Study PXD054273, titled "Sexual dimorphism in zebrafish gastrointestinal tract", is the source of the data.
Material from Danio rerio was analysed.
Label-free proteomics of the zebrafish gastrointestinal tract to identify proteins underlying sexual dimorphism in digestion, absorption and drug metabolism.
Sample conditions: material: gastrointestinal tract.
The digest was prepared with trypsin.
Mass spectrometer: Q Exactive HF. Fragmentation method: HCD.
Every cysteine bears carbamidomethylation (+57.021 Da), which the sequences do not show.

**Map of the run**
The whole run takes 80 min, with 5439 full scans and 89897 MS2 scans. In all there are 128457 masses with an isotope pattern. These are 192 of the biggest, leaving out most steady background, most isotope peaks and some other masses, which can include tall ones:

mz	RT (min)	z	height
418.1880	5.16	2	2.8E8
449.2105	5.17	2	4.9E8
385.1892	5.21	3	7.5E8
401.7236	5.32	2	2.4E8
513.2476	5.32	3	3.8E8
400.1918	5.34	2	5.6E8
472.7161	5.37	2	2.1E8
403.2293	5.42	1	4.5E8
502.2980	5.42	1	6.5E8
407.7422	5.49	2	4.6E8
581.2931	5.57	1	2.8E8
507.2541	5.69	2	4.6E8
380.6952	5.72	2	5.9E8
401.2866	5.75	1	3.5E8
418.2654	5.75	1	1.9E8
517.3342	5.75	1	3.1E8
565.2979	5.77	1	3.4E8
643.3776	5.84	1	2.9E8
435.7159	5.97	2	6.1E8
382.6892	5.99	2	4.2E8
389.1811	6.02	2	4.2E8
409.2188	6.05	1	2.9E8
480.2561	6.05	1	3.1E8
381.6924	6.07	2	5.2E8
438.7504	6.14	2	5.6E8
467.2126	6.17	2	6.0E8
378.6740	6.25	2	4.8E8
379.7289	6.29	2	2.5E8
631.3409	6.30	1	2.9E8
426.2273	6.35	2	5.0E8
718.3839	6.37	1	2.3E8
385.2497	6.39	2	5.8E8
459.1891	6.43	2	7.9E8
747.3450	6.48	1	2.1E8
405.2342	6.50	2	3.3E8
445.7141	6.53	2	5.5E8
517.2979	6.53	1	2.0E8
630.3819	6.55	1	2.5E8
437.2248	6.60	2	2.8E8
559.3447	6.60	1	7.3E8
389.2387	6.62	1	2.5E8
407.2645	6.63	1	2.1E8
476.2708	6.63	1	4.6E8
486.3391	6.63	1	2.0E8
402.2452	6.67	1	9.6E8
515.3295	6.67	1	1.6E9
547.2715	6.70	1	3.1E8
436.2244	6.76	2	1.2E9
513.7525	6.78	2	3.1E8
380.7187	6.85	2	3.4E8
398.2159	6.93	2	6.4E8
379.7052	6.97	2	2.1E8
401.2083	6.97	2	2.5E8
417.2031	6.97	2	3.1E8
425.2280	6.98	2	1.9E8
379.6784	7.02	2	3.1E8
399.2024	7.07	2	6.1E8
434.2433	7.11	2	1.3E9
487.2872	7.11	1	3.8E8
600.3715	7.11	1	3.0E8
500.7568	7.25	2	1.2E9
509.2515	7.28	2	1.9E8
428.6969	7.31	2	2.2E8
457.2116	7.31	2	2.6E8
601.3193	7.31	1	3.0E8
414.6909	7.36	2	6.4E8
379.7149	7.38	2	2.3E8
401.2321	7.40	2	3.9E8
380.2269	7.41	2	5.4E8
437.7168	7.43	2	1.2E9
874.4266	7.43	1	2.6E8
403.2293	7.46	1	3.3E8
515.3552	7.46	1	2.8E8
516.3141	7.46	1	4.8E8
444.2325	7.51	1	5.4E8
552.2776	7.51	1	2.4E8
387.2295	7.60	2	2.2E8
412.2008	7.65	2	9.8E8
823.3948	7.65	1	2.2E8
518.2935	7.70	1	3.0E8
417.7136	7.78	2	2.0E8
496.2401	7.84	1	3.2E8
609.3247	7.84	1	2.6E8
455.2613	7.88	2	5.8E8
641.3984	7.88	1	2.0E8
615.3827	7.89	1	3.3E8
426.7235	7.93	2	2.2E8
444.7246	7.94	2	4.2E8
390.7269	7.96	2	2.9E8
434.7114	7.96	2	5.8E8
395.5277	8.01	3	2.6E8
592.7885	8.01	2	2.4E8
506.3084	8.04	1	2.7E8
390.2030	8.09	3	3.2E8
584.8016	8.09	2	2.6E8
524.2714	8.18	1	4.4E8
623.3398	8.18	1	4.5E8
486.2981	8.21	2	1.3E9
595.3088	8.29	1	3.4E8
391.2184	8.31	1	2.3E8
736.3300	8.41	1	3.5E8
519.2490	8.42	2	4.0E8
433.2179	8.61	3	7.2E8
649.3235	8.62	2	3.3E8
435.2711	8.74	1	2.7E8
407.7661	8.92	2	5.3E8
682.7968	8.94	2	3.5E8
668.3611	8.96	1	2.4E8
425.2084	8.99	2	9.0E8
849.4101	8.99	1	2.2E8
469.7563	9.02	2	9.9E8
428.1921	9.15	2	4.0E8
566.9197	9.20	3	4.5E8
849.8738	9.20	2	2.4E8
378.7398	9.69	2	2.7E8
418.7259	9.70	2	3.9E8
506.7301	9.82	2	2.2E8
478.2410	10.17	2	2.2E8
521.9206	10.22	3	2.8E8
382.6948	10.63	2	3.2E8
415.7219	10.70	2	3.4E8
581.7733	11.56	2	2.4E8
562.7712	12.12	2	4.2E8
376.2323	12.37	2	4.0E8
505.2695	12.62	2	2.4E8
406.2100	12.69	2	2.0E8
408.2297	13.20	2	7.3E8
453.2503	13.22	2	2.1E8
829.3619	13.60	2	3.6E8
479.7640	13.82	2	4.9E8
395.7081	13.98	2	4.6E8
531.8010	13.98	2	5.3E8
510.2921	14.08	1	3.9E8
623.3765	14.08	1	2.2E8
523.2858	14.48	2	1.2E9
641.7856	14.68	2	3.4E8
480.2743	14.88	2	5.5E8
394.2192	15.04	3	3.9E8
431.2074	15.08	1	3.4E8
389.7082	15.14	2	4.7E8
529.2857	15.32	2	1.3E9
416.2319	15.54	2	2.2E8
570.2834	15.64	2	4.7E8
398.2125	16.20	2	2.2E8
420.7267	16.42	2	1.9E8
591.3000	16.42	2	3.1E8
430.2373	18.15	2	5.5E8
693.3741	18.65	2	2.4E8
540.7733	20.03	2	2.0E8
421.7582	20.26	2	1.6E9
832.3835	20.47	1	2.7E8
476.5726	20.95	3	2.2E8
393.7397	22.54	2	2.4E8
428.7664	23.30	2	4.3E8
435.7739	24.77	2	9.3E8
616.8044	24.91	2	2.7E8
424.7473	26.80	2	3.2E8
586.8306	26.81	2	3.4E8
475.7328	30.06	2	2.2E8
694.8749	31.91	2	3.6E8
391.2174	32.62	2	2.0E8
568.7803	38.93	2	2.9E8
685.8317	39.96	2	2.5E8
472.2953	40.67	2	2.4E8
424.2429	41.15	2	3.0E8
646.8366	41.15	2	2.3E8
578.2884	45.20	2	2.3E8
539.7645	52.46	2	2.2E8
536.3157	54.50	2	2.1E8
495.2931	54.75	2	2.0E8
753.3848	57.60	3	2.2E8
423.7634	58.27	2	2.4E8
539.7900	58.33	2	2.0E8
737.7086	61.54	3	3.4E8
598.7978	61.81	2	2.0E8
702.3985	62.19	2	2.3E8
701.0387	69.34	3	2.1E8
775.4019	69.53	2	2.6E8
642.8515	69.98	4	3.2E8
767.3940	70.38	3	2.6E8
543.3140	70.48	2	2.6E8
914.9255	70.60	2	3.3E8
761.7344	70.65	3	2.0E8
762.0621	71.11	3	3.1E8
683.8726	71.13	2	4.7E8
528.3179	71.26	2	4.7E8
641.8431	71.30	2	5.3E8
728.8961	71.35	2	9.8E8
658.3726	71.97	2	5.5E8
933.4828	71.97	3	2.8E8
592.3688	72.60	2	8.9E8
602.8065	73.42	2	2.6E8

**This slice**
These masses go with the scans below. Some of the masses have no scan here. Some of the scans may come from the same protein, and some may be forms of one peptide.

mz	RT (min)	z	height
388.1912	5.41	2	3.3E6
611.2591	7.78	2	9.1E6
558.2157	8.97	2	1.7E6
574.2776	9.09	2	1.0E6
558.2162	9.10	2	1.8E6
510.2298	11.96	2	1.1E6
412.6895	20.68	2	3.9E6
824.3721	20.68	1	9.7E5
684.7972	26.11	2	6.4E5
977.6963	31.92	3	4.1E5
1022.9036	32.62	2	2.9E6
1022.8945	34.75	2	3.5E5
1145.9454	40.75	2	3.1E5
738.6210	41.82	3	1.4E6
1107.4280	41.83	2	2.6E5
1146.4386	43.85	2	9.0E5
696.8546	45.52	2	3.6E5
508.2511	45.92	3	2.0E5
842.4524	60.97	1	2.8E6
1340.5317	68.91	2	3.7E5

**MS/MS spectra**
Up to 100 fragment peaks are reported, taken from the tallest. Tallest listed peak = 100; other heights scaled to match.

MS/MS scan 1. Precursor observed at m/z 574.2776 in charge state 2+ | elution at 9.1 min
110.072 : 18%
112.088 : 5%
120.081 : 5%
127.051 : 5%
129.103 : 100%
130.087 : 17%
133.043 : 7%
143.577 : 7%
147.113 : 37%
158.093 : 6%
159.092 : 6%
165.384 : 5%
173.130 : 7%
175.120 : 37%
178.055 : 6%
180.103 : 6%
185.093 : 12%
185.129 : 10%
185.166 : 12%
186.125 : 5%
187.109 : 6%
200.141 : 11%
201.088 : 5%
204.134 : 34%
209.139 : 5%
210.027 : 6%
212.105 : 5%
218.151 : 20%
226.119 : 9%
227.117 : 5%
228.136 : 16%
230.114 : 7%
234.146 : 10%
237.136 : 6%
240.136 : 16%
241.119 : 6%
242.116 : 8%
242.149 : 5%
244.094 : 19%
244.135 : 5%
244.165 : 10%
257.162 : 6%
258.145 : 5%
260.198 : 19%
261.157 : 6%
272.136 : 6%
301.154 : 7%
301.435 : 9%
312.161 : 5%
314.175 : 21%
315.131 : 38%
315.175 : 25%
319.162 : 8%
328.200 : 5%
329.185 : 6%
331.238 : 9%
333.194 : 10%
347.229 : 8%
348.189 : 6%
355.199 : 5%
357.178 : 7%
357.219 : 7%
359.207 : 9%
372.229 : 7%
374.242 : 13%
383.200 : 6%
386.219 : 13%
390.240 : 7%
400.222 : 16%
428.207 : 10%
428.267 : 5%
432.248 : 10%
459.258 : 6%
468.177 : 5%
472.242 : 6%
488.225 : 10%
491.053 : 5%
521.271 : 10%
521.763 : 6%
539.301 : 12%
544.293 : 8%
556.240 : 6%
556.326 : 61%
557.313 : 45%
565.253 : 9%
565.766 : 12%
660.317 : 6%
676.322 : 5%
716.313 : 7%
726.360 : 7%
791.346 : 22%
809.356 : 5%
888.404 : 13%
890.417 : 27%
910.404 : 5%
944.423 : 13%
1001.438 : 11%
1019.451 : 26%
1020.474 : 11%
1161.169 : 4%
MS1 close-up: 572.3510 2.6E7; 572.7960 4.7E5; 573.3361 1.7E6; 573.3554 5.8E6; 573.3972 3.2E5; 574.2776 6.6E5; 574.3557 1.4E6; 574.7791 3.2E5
Ion assignments: 147.113 is y1, 204.134 is y2, 319.162 is y3, 432.248 is y4, 676.322 is y6, 791.346 is y7, 890.417 is y8, 1019.451 is y9, 258.145 is b2, 357.219 is b3, 472.242 is b4, 716.313 is b6, 944.423 is b8, 1001.438 is b9, 129.103 is y1-H2O, 130.087 is y1-NH3, 186.125 is y2-H2O, 187.109 is y2-NH3, 301.154 is y3-H2O, 240.136 is b2-H2O, 241.119 is b2-NH3, 565.766 is parent-NH3++
Call: KEVDEDLDGK
Reliability: 99%

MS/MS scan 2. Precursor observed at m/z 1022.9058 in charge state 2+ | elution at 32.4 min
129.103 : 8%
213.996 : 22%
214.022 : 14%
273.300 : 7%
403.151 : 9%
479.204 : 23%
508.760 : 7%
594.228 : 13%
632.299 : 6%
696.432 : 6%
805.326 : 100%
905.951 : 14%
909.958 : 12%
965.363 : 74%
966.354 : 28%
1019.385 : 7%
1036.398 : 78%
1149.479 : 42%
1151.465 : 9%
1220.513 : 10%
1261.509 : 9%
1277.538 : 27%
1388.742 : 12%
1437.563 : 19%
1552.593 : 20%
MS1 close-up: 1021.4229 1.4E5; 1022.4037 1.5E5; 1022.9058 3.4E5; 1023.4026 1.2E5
Ion assignments: 479.204 is y4, 594.228 is y5, 805.326 is y7, 965.363 is y8, 1036.398 is y9, 1149.479 is y10, 1220.513 is y11, 1277.538 is y12, 1437.563 is y13, 1552.593 is y14
Call: GFTGEDCGALACPNDCSGR isolated at M+1
Reliability: 99%

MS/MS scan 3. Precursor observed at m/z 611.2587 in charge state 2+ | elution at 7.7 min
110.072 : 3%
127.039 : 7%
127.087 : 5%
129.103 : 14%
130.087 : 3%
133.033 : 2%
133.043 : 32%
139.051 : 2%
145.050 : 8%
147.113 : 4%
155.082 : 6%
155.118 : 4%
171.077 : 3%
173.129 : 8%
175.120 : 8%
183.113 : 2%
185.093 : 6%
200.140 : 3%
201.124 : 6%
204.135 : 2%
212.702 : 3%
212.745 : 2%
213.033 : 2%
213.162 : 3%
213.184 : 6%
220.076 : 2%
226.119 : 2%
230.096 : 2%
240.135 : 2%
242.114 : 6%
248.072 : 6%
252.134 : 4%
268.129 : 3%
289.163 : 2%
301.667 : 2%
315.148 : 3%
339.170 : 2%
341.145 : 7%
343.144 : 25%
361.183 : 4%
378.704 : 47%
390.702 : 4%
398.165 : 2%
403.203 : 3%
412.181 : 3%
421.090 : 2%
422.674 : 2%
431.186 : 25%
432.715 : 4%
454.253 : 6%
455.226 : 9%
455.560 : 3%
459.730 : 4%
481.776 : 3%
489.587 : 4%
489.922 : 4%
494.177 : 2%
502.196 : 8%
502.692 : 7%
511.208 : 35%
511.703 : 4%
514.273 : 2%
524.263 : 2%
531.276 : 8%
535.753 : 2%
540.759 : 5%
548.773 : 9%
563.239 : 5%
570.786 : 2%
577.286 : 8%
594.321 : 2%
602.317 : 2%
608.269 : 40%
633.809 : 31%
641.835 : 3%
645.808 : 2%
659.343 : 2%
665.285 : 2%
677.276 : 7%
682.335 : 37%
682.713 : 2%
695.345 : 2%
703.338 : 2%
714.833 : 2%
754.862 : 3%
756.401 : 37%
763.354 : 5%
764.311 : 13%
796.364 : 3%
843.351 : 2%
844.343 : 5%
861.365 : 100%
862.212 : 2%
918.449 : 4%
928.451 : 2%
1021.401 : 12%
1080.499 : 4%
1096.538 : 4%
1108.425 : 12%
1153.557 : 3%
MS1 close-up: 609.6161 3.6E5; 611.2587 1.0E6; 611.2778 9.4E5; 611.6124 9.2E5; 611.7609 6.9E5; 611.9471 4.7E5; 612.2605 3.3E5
Ion assignments: 175.120 is y1, 289.163 is y2, 403.203 is y3, 563.239 is y4, 677.276 is y5, 764.311 is y6, 861.365 is y7, 431.186 is y7++, 1021.401 is y8, 511.208 is y8++, 1108.425 is y9, 201.124 is b2, 843.351 is y7-H2O, 844.343 is y7-NH3, 422.674 is y7-NH3++, 502.196 is y8-H2O++, 502.692 is y8-NH3++, 183.113 is b2-H2O, 343.144 is b3-H2O, 173.129 is a2, 133.043 is immonium C(cam)
Call: ISCPSNCNNR
Reliability: 99%

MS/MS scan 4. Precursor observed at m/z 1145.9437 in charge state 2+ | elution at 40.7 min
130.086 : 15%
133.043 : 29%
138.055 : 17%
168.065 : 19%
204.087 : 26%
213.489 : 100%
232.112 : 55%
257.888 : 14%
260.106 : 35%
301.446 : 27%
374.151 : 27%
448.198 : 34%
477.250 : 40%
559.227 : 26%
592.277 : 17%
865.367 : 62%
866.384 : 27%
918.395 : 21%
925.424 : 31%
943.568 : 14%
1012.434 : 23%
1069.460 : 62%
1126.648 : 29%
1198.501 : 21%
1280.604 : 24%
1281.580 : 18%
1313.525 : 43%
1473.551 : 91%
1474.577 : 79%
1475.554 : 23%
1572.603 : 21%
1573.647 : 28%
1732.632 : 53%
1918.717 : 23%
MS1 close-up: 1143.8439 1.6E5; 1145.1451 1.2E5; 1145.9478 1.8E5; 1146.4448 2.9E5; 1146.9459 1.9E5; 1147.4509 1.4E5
Ion assignments: 477.250 is y4, 592.277 is y5, 865.367 is y8, 1012.434 is y9, 1069.460 is y10, 1198.501 is y11, 1313.525 is y12, 1473.551 is y13, 1572.603 is y14, 1732.632 is y15, 260.106 is b2, 374.151 is b3, 559.227 is b5, 130.086 is y1-NH3, 133.043 is a1, 232.112 is a2
Call: CVNGQCVCDEGFGSEDCGLK
Reliability: 99%

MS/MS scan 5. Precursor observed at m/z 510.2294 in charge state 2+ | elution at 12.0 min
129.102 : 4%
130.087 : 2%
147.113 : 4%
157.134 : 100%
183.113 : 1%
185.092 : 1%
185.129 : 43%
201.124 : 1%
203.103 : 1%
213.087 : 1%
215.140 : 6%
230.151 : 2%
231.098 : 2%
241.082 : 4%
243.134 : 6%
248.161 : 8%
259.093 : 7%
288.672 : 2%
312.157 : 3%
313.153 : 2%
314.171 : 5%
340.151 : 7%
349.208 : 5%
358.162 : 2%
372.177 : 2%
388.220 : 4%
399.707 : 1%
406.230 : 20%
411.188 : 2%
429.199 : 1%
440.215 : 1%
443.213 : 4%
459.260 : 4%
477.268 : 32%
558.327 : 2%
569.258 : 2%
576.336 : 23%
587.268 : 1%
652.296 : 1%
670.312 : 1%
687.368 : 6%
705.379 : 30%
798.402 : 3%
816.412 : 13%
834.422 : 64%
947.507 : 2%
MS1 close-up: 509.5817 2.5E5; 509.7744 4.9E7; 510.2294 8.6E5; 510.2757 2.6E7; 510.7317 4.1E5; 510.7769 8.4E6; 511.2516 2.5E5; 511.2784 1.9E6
Ion assignments: 147.113 is y1, 129.102 is y1-H2O, 130.087 is y1-NH3, 201.124 is a2
Call: EVDEDLDGK
Reliability: 60%
Next best: something else 40%

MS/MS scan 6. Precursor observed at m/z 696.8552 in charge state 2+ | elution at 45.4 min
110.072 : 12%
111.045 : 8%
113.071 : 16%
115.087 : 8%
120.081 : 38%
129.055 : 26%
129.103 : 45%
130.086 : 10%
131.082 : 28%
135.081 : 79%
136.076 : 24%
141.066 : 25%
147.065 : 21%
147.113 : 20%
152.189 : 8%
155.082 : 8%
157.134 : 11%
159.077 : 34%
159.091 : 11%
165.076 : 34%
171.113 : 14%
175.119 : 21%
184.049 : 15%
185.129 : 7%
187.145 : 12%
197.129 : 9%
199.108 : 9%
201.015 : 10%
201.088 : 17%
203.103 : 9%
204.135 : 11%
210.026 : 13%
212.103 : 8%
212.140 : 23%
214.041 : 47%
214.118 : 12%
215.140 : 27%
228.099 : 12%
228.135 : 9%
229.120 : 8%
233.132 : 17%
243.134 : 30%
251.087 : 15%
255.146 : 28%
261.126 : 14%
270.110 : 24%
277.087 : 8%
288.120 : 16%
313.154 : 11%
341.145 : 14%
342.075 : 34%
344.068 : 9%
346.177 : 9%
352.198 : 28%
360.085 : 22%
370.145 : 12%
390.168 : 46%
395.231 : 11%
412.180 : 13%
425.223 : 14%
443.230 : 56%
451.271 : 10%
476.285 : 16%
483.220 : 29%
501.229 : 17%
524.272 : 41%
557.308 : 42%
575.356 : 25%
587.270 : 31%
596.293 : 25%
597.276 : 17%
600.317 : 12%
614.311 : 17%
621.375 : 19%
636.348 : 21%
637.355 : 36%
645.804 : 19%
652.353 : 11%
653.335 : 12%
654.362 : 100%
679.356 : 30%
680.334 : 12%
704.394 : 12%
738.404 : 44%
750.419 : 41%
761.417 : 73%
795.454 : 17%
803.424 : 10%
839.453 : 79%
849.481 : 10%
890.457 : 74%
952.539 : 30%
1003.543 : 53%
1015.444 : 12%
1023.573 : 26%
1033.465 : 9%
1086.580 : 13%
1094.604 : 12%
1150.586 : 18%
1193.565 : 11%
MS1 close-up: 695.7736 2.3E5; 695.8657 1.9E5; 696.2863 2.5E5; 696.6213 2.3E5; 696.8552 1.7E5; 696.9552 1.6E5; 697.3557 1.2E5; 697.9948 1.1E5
Ion assignments: 175.119 is y1, 476.285 is y4, 575.356 is y5, 704.394 is y6, 761.417 is y7, 890.457 is y8, 1003.543 is y9, 1150.586 is y10, 243.134 is b2, 390.168 is b3, 1086.580 is y10-CH4SO, 215.140 is a2
Call: LEM(ox)LEGEVSTLR
Reliability: 99%

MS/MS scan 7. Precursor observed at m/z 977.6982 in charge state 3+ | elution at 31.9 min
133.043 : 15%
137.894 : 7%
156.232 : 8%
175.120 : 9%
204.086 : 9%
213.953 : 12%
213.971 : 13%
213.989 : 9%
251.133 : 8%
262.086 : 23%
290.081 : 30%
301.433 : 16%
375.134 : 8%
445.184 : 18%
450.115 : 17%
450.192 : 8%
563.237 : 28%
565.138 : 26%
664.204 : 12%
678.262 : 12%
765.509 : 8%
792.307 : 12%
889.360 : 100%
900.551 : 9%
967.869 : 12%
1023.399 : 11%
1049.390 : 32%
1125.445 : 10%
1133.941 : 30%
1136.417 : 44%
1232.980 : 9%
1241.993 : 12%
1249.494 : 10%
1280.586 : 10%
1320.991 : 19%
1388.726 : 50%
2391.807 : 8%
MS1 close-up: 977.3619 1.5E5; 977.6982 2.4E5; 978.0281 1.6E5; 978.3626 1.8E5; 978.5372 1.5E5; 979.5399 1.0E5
Ion assignments: 175.120 is y1, 563.237 is y4, 678.262 is y5, 792.307 is y6, 889.360 is y7, 445.184 is y7++, 1049.390 is y8, 1136.417 is y9, 1249.494 is y10, 967.869 is y16++, 1133.941 is y19++, 1320.991 is y22++, 290.081 is b2, 450.115 is b3, 565.138 is b4, 664.204 is b5, 133.043 is a1, 262.086 is a2, 375.134 is internal CDV
Call: CECDVGFQGHDCSELSCPNN(deam)CNNR isolated at M+1
Reliability: 85%
Next best: something else 15%

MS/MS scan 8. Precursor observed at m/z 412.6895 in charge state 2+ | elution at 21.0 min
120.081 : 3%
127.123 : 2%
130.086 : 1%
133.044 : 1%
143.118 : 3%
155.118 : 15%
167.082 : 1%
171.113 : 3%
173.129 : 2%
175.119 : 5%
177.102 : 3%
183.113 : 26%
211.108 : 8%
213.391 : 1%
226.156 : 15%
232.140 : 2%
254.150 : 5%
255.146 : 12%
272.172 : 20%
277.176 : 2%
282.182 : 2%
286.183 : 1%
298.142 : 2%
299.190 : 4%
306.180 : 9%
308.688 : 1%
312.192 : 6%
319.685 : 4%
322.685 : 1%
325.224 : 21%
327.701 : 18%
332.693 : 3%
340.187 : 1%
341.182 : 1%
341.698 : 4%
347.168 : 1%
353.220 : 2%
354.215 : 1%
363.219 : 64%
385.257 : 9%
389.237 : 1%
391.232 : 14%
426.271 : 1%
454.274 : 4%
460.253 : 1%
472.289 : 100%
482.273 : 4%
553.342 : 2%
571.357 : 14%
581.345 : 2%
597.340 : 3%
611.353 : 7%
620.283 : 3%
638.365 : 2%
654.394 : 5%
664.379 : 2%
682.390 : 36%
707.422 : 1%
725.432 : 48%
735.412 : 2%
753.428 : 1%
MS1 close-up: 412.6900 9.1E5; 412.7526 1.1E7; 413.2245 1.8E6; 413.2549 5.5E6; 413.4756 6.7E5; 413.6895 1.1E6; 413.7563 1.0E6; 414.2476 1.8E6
Ion assignments: 175.119 is y1, 232.140 is y2, 347.168 is y3, 460.253 is y4, 620.283 is y5, 177.102 is a2, 120.081 is immonium F, 133.044 is immonium C(cam)
Call: GFCIDGR
Reliability: 90%

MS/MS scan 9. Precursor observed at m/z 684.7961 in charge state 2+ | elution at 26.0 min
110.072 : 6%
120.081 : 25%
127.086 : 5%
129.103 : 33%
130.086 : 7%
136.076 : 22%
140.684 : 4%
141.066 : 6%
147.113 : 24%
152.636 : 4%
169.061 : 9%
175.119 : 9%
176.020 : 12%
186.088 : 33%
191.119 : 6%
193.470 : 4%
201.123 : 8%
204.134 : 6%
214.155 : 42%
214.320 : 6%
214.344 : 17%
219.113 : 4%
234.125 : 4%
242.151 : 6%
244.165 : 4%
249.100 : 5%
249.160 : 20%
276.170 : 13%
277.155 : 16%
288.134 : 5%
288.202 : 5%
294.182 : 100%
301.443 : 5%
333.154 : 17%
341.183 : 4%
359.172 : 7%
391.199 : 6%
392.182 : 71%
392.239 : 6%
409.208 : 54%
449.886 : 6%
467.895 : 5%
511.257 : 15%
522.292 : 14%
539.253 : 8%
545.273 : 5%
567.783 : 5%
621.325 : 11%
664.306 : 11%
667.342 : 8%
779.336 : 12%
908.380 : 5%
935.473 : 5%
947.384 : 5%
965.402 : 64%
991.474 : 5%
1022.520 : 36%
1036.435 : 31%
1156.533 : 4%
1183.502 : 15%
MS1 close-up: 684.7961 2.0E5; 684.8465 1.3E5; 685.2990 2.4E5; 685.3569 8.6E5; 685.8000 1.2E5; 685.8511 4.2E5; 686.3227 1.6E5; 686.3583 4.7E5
Ion assignments: 175.119 is y1, 288.202 is y2, 664.306 is y5, 779.336 is y6, 908.380 is y7, 965.402 is y8, 1036.435 is y9, 1183.502 is y10, 186.088 is b2, 333.154 is b3, 947.384 is y8-H2O, 169.061 is b2-NH3, 120.081 is immonium F
Call: ANFAGEDCSELR
Reliability: 99%

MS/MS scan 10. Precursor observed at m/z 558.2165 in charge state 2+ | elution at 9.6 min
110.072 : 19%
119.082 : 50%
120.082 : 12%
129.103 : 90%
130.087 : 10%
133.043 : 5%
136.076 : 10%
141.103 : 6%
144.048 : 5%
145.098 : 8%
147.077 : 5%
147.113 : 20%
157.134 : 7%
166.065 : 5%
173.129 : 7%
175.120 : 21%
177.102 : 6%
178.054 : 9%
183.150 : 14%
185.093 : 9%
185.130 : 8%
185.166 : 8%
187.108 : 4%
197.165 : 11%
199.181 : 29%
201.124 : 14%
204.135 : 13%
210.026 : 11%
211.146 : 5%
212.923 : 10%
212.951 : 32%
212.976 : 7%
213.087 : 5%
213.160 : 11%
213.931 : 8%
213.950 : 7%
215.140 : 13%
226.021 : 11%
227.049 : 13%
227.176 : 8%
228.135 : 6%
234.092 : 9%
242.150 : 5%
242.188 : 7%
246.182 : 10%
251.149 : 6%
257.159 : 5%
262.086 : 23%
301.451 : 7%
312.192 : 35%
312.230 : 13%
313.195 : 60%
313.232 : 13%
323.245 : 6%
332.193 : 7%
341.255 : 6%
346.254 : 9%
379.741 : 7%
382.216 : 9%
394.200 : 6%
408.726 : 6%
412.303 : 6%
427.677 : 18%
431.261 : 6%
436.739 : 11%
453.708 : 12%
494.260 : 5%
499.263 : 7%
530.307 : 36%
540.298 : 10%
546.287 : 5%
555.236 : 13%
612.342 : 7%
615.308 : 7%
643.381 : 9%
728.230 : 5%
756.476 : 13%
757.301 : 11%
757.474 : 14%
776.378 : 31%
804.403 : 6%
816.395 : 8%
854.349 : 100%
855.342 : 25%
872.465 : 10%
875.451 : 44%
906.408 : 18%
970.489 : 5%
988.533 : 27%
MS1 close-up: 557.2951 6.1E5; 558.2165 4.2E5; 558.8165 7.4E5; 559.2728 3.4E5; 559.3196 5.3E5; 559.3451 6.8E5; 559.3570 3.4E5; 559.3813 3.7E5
Ion assignments: 175.120 is y1, 555.236 is y4, 757.301 is y6, 854.349 is y7, 427.677 is y7++, 262.086 is b2, 234.092 is a2, 133.043 is immonium C(cam), 136.076 is immonium Y
Call: TCPSDCYGR
Reliability: 90%

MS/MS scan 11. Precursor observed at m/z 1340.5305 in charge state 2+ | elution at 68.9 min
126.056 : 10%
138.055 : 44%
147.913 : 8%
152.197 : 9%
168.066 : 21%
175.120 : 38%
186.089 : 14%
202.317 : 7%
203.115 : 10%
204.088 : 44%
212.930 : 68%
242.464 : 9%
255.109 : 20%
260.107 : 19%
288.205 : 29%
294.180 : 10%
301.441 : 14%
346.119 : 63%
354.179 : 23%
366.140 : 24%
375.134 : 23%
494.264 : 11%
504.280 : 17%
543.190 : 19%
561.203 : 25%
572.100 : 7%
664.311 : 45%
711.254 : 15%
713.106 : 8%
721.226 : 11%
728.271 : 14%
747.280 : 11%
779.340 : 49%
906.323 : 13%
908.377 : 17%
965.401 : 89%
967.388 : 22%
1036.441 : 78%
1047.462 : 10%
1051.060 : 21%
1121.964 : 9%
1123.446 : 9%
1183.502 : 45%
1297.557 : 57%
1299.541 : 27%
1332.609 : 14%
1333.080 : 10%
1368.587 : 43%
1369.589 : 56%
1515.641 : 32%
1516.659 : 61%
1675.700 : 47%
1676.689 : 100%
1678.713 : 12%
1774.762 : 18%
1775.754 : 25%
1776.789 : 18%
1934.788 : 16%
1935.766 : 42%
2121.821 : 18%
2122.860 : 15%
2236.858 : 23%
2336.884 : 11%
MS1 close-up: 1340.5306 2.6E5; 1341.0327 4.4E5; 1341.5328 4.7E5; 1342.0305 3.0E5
Compared with scan 9, this peptide measures about 1311.47 Da heavier. Recurring here: that scan's y1, y2, y5, y6, y7, y8, y9 and y10.
Ion assignments: 175.120 is y1, 288.205 is y2, 504.280 is y4, 664.311 is y5, 779.340 is y6, 908.377 is y7, 965.401 is y8, 1036.441 is y9, 1183.502 is y10, 1297.557 is y11, 1368.587 is y12, 1515.641 is y13, 1675.700 is y14, 1774.762 is y15, 1934.788 is y16, 186.089 is b2, 346.119 is b3, 906.323 is b8, 543.190 is b5-NH3, 728.271 is b7-H2O, 260.107 is internal CV, 375.134 is internal CVD, 1369.589 is y12 isotope, 1775.754 is y15 isotope
Call: GQCVDGECVCFANFAGEDCSELR
Reliability: 99%

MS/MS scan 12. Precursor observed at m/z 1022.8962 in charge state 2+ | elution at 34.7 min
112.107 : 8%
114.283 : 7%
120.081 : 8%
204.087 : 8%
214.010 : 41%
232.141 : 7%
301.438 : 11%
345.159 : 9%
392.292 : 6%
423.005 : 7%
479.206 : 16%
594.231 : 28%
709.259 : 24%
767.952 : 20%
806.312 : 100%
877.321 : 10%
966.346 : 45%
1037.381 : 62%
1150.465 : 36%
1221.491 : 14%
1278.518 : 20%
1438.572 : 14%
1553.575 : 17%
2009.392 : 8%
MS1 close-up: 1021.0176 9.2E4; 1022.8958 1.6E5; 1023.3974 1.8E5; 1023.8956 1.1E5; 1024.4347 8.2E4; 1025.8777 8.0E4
Ion assignments: 232.141 is y2, 479.206 is y4, 594.231 is y5, 709.259 is y6, 806.312 is y7, 966.346 is y8, 1037.381 is y9, 1150.465 is y10, 1221.491 is y11, 1278.518 is y12, 1438.572 is y13, 1553.575 is y14, 345.159 is b4-H2O, 877.321 is b9-H2O, 120.081 is immonium F
Call: GFTGEDCGALACPN(deam)DCSGR
Reliability: 99%

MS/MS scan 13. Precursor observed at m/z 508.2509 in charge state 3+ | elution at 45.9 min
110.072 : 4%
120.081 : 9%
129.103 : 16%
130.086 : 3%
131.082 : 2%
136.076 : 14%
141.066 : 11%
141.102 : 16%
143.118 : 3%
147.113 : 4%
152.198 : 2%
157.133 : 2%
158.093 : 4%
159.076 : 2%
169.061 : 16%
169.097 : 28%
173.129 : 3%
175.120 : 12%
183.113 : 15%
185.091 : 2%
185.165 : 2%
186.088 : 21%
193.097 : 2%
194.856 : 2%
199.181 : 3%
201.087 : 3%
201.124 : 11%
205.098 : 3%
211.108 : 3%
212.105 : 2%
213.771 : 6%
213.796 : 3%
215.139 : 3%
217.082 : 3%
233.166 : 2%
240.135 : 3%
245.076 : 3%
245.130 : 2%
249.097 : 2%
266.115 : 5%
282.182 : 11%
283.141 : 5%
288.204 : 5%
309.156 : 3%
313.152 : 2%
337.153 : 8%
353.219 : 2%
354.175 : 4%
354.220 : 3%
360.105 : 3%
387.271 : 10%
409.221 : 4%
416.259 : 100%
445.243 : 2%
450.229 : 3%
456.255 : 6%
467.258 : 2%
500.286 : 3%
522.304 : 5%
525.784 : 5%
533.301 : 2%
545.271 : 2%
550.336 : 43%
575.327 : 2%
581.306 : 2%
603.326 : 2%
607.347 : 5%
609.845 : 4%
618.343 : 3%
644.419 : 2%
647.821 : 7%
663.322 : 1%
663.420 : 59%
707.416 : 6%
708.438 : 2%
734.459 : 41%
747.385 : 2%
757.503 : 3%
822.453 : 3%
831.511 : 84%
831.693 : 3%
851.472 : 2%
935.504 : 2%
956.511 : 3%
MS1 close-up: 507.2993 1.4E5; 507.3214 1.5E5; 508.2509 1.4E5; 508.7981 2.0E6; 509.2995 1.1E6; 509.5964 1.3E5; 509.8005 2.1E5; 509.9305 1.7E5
Ion assignments: 175.120 is y1, 409.221 is y3, 522.304 is y4, 707.416 is y6, 354.220 is y6++, 822.453 is y7, 525.784 is y9++, 647.821 is y11++, 158.093 is y1-NH3, 581.306 is y10-H2O++, 211.108 is b2-H2O, 201.124 is a2, 120.081 is immonium F
Call: EVDEDLDGKLSFR
Reliability: 90%
Likely interfering peptide: ANPALYVLR, charge 2, m/z 508.80; its peaks: 186.088 is b2, 283.141 is b3, 288.204 is y2, 387.271 is y3, 550.336 is y4, 663.420 is y5, 734.459 is y6, 831.511 is y7

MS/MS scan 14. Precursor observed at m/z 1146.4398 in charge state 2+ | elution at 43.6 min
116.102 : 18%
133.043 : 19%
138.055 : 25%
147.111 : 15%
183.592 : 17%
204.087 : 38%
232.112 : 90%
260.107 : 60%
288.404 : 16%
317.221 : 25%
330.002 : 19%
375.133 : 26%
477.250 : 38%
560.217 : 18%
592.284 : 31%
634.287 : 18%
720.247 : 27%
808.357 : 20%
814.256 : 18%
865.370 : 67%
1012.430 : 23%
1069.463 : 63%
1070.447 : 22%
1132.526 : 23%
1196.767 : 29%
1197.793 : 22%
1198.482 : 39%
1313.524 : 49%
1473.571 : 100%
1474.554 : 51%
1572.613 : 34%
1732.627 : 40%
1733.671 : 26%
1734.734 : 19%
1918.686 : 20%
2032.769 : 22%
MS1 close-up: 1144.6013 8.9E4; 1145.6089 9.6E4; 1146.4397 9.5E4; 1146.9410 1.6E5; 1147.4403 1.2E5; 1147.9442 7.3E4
Against scan 4, this peptide measures about 0.99 Da heavier. Recurring here: that scan's y8, y9, y10, y11, y12, y13, y14 and y15. Shifted by that mass: that scan's b3 to 375.133, b5 to 560.217.
Ion assignments: 147.111 is y1, 317.221 is y3, 477.250 is y4, 592.284 is y5, 808.357 is y7, 865.370 is y8, 1012.430 is y9, 1069.463 is y10, 1198.482 is y11, 1313.524 is y12, 1473.571 is y13, 1572.613 is y14, 1732.627 is y15, 2032.769 is y18, 260.107 is b2, 375.133 is b3, 560.217 is b5, 720.247 is b6, 133.043 is a1, 232.112 is a2
Call: CVN(deam)GQCVCDEGFGSEDCGLK
Reliability: 99%

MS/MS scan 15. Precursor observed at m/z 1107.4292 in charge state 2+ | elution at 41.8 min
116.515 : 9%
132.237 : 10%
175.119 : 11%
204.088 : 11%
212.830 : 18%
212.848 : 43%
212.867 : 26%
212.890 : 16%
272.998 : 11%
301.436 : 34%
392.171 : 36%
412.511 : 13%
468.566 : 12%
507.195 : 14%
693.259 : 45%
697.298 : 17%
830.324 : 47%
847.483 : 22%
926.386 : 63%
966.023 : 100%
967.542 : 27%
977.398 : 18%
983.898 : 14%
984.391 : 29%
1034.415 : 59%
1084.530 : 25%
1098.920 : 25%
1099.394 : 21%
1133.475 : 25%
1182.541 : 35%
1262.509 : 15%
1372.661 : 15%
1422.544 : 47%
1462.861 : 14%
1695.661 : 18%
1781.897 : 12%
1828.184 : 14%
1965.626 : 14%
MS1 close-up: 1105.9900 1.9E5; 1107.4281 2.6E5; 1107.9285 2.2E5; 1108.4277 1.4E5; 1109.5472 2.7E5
Ion assignments: 175.119 is y1, 392.171 is y3, 507.195 is y4, 693.259 is y6, 830.324 is y7, 977.398 is y8, 1034.415 is y9, 1133.475 is y10, 1262.509 is y11, 1422.544 is y12, 1695.661 is y14, 926.386 is y16++, 983.898 is y17++, 1098.920 is parent-NH3++, 984.391 is y17++ isotope
Call: CSN(deam)GVCICEVGFHGEDCGR
Reliability: 90%

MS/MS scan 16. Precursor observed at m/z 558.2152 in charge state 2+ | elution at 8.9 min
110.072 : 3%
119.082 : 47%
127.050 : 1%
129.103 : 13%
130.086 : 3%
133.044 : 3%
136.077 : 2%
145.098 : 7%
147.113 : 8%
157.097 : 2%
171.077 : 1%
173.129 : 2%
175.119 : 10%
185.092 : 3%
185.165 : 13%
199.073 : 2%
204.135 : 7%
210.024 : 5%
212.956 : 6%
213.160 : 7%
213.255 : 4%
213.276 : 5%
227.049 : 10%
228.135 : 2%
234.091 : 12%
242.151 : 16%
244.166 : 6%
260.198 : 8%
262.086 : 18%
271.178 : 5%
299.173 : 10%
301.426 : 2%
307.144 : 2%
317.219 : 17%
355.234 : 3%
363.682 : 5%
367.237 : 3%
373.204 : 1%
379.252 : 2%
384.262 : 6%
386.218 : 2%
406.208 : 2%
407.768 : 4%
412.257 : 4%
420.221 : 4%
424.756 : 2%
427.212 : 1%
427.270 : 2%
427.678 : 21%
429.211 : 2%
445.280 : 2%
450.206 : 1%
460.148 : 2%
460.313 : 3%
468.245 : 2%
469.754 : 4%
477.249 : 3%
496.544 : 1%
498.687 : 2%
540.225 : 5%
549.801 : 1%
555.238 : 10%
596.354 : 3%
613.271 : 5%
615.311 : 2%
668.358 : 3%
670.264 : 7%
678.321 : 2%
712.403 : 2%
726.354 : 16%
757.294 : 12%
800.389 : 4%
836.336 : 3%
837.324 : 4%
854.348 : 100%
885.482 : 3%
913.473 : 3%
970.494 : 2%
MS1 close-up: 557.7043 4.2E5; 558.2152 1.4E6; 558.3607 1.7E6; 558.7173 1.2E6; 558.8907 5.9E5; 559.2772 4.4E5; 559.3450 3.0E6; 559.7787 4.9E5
The same precursor as scan 10. Shared peaks include scan 10's b2, y1, y4, y6, y7 and y7++.
Ion assignments: 175.119 is y1, 555.238 is y4, 670.264 is y5, 757.294 is y6, 854.348 is y7, 427.678 is y7++, 262.086 is b2, 836.336 is y7-H2O, 837.324 is y7-NH3, 498.687 is y8-H2O++, 234.091 is a2, 460.148 is internal CPSD, 133.044 is immonium C(cam), 136.077 is immonium Y
Call: TCPSDCYGR
Reliability: 99%

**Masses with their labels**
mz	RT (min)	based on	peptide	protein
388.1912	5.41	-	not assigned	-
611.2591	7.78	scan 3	ISCPSNCNNR	tnca
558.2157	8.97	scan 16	TCPSDCYGR	tnca
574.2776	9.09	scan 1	KEVDEDLDGK	efhd2
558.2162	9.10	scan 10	TCPSDCYGR	tnca
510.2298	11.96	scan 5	EVDEDLDGK (uncertain)	efhd2, if the peptide is right
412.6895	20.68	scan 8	GFCIDGR	tnca
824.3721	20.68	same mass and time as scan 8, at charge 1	GFCIDGR	tnca
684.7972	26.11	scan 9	ANFAGEDCSELR	tnca
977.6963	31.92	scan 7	CECDVGFQGHDCSELSCPNN(deam)CNNR isolated at M+1	tnca
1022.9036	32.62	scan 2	GFTGEDCGALACPNDCSGR isolated at M+1	tnca
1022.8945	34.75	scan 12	GFTGEDCGALACPN(deam)DCSGR	tnca
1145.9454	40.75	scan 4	CVNGQCVCDEGFGSEDCGLK	tnca
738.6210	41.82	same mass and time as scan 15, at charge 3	CSN(deam)GVCICEVGFHGEDCGR	tnca
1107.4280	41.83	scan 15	CSN(deam)GVCICEVGFHGEDCGR	tnca
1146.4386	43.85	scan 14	CVN(deam)GQCVCDEGFGSEDCGLK	tnca
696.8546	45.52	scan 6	LEM(ox)LEGEVSTLR	tnca
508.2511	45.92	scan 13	EVDEDLDGKLSFR	efhd2
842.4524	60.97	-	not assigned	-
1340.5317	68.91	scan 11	GQCVDGECVCFANFAGEDCSELR	tnca

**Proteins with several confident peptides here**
- Scans 1 and 13: 2 peptides of EF-hand domain family, member D2 (efhd2, Q1LVD7). These scans cover residues 131-144 of its 233 residues. Scan 5 may belong here too.
- Scans 2, 3, 4, 6, 7, 8, 9, 10, 11, 12, 14, 15 and 16: 10 peptides of Tenascin isoform X1 (tnca, A0AB32TRK9). These scans cover residues 127-138, 304-329, 356-384, 392-415 and 418-469 of its 2336 residues.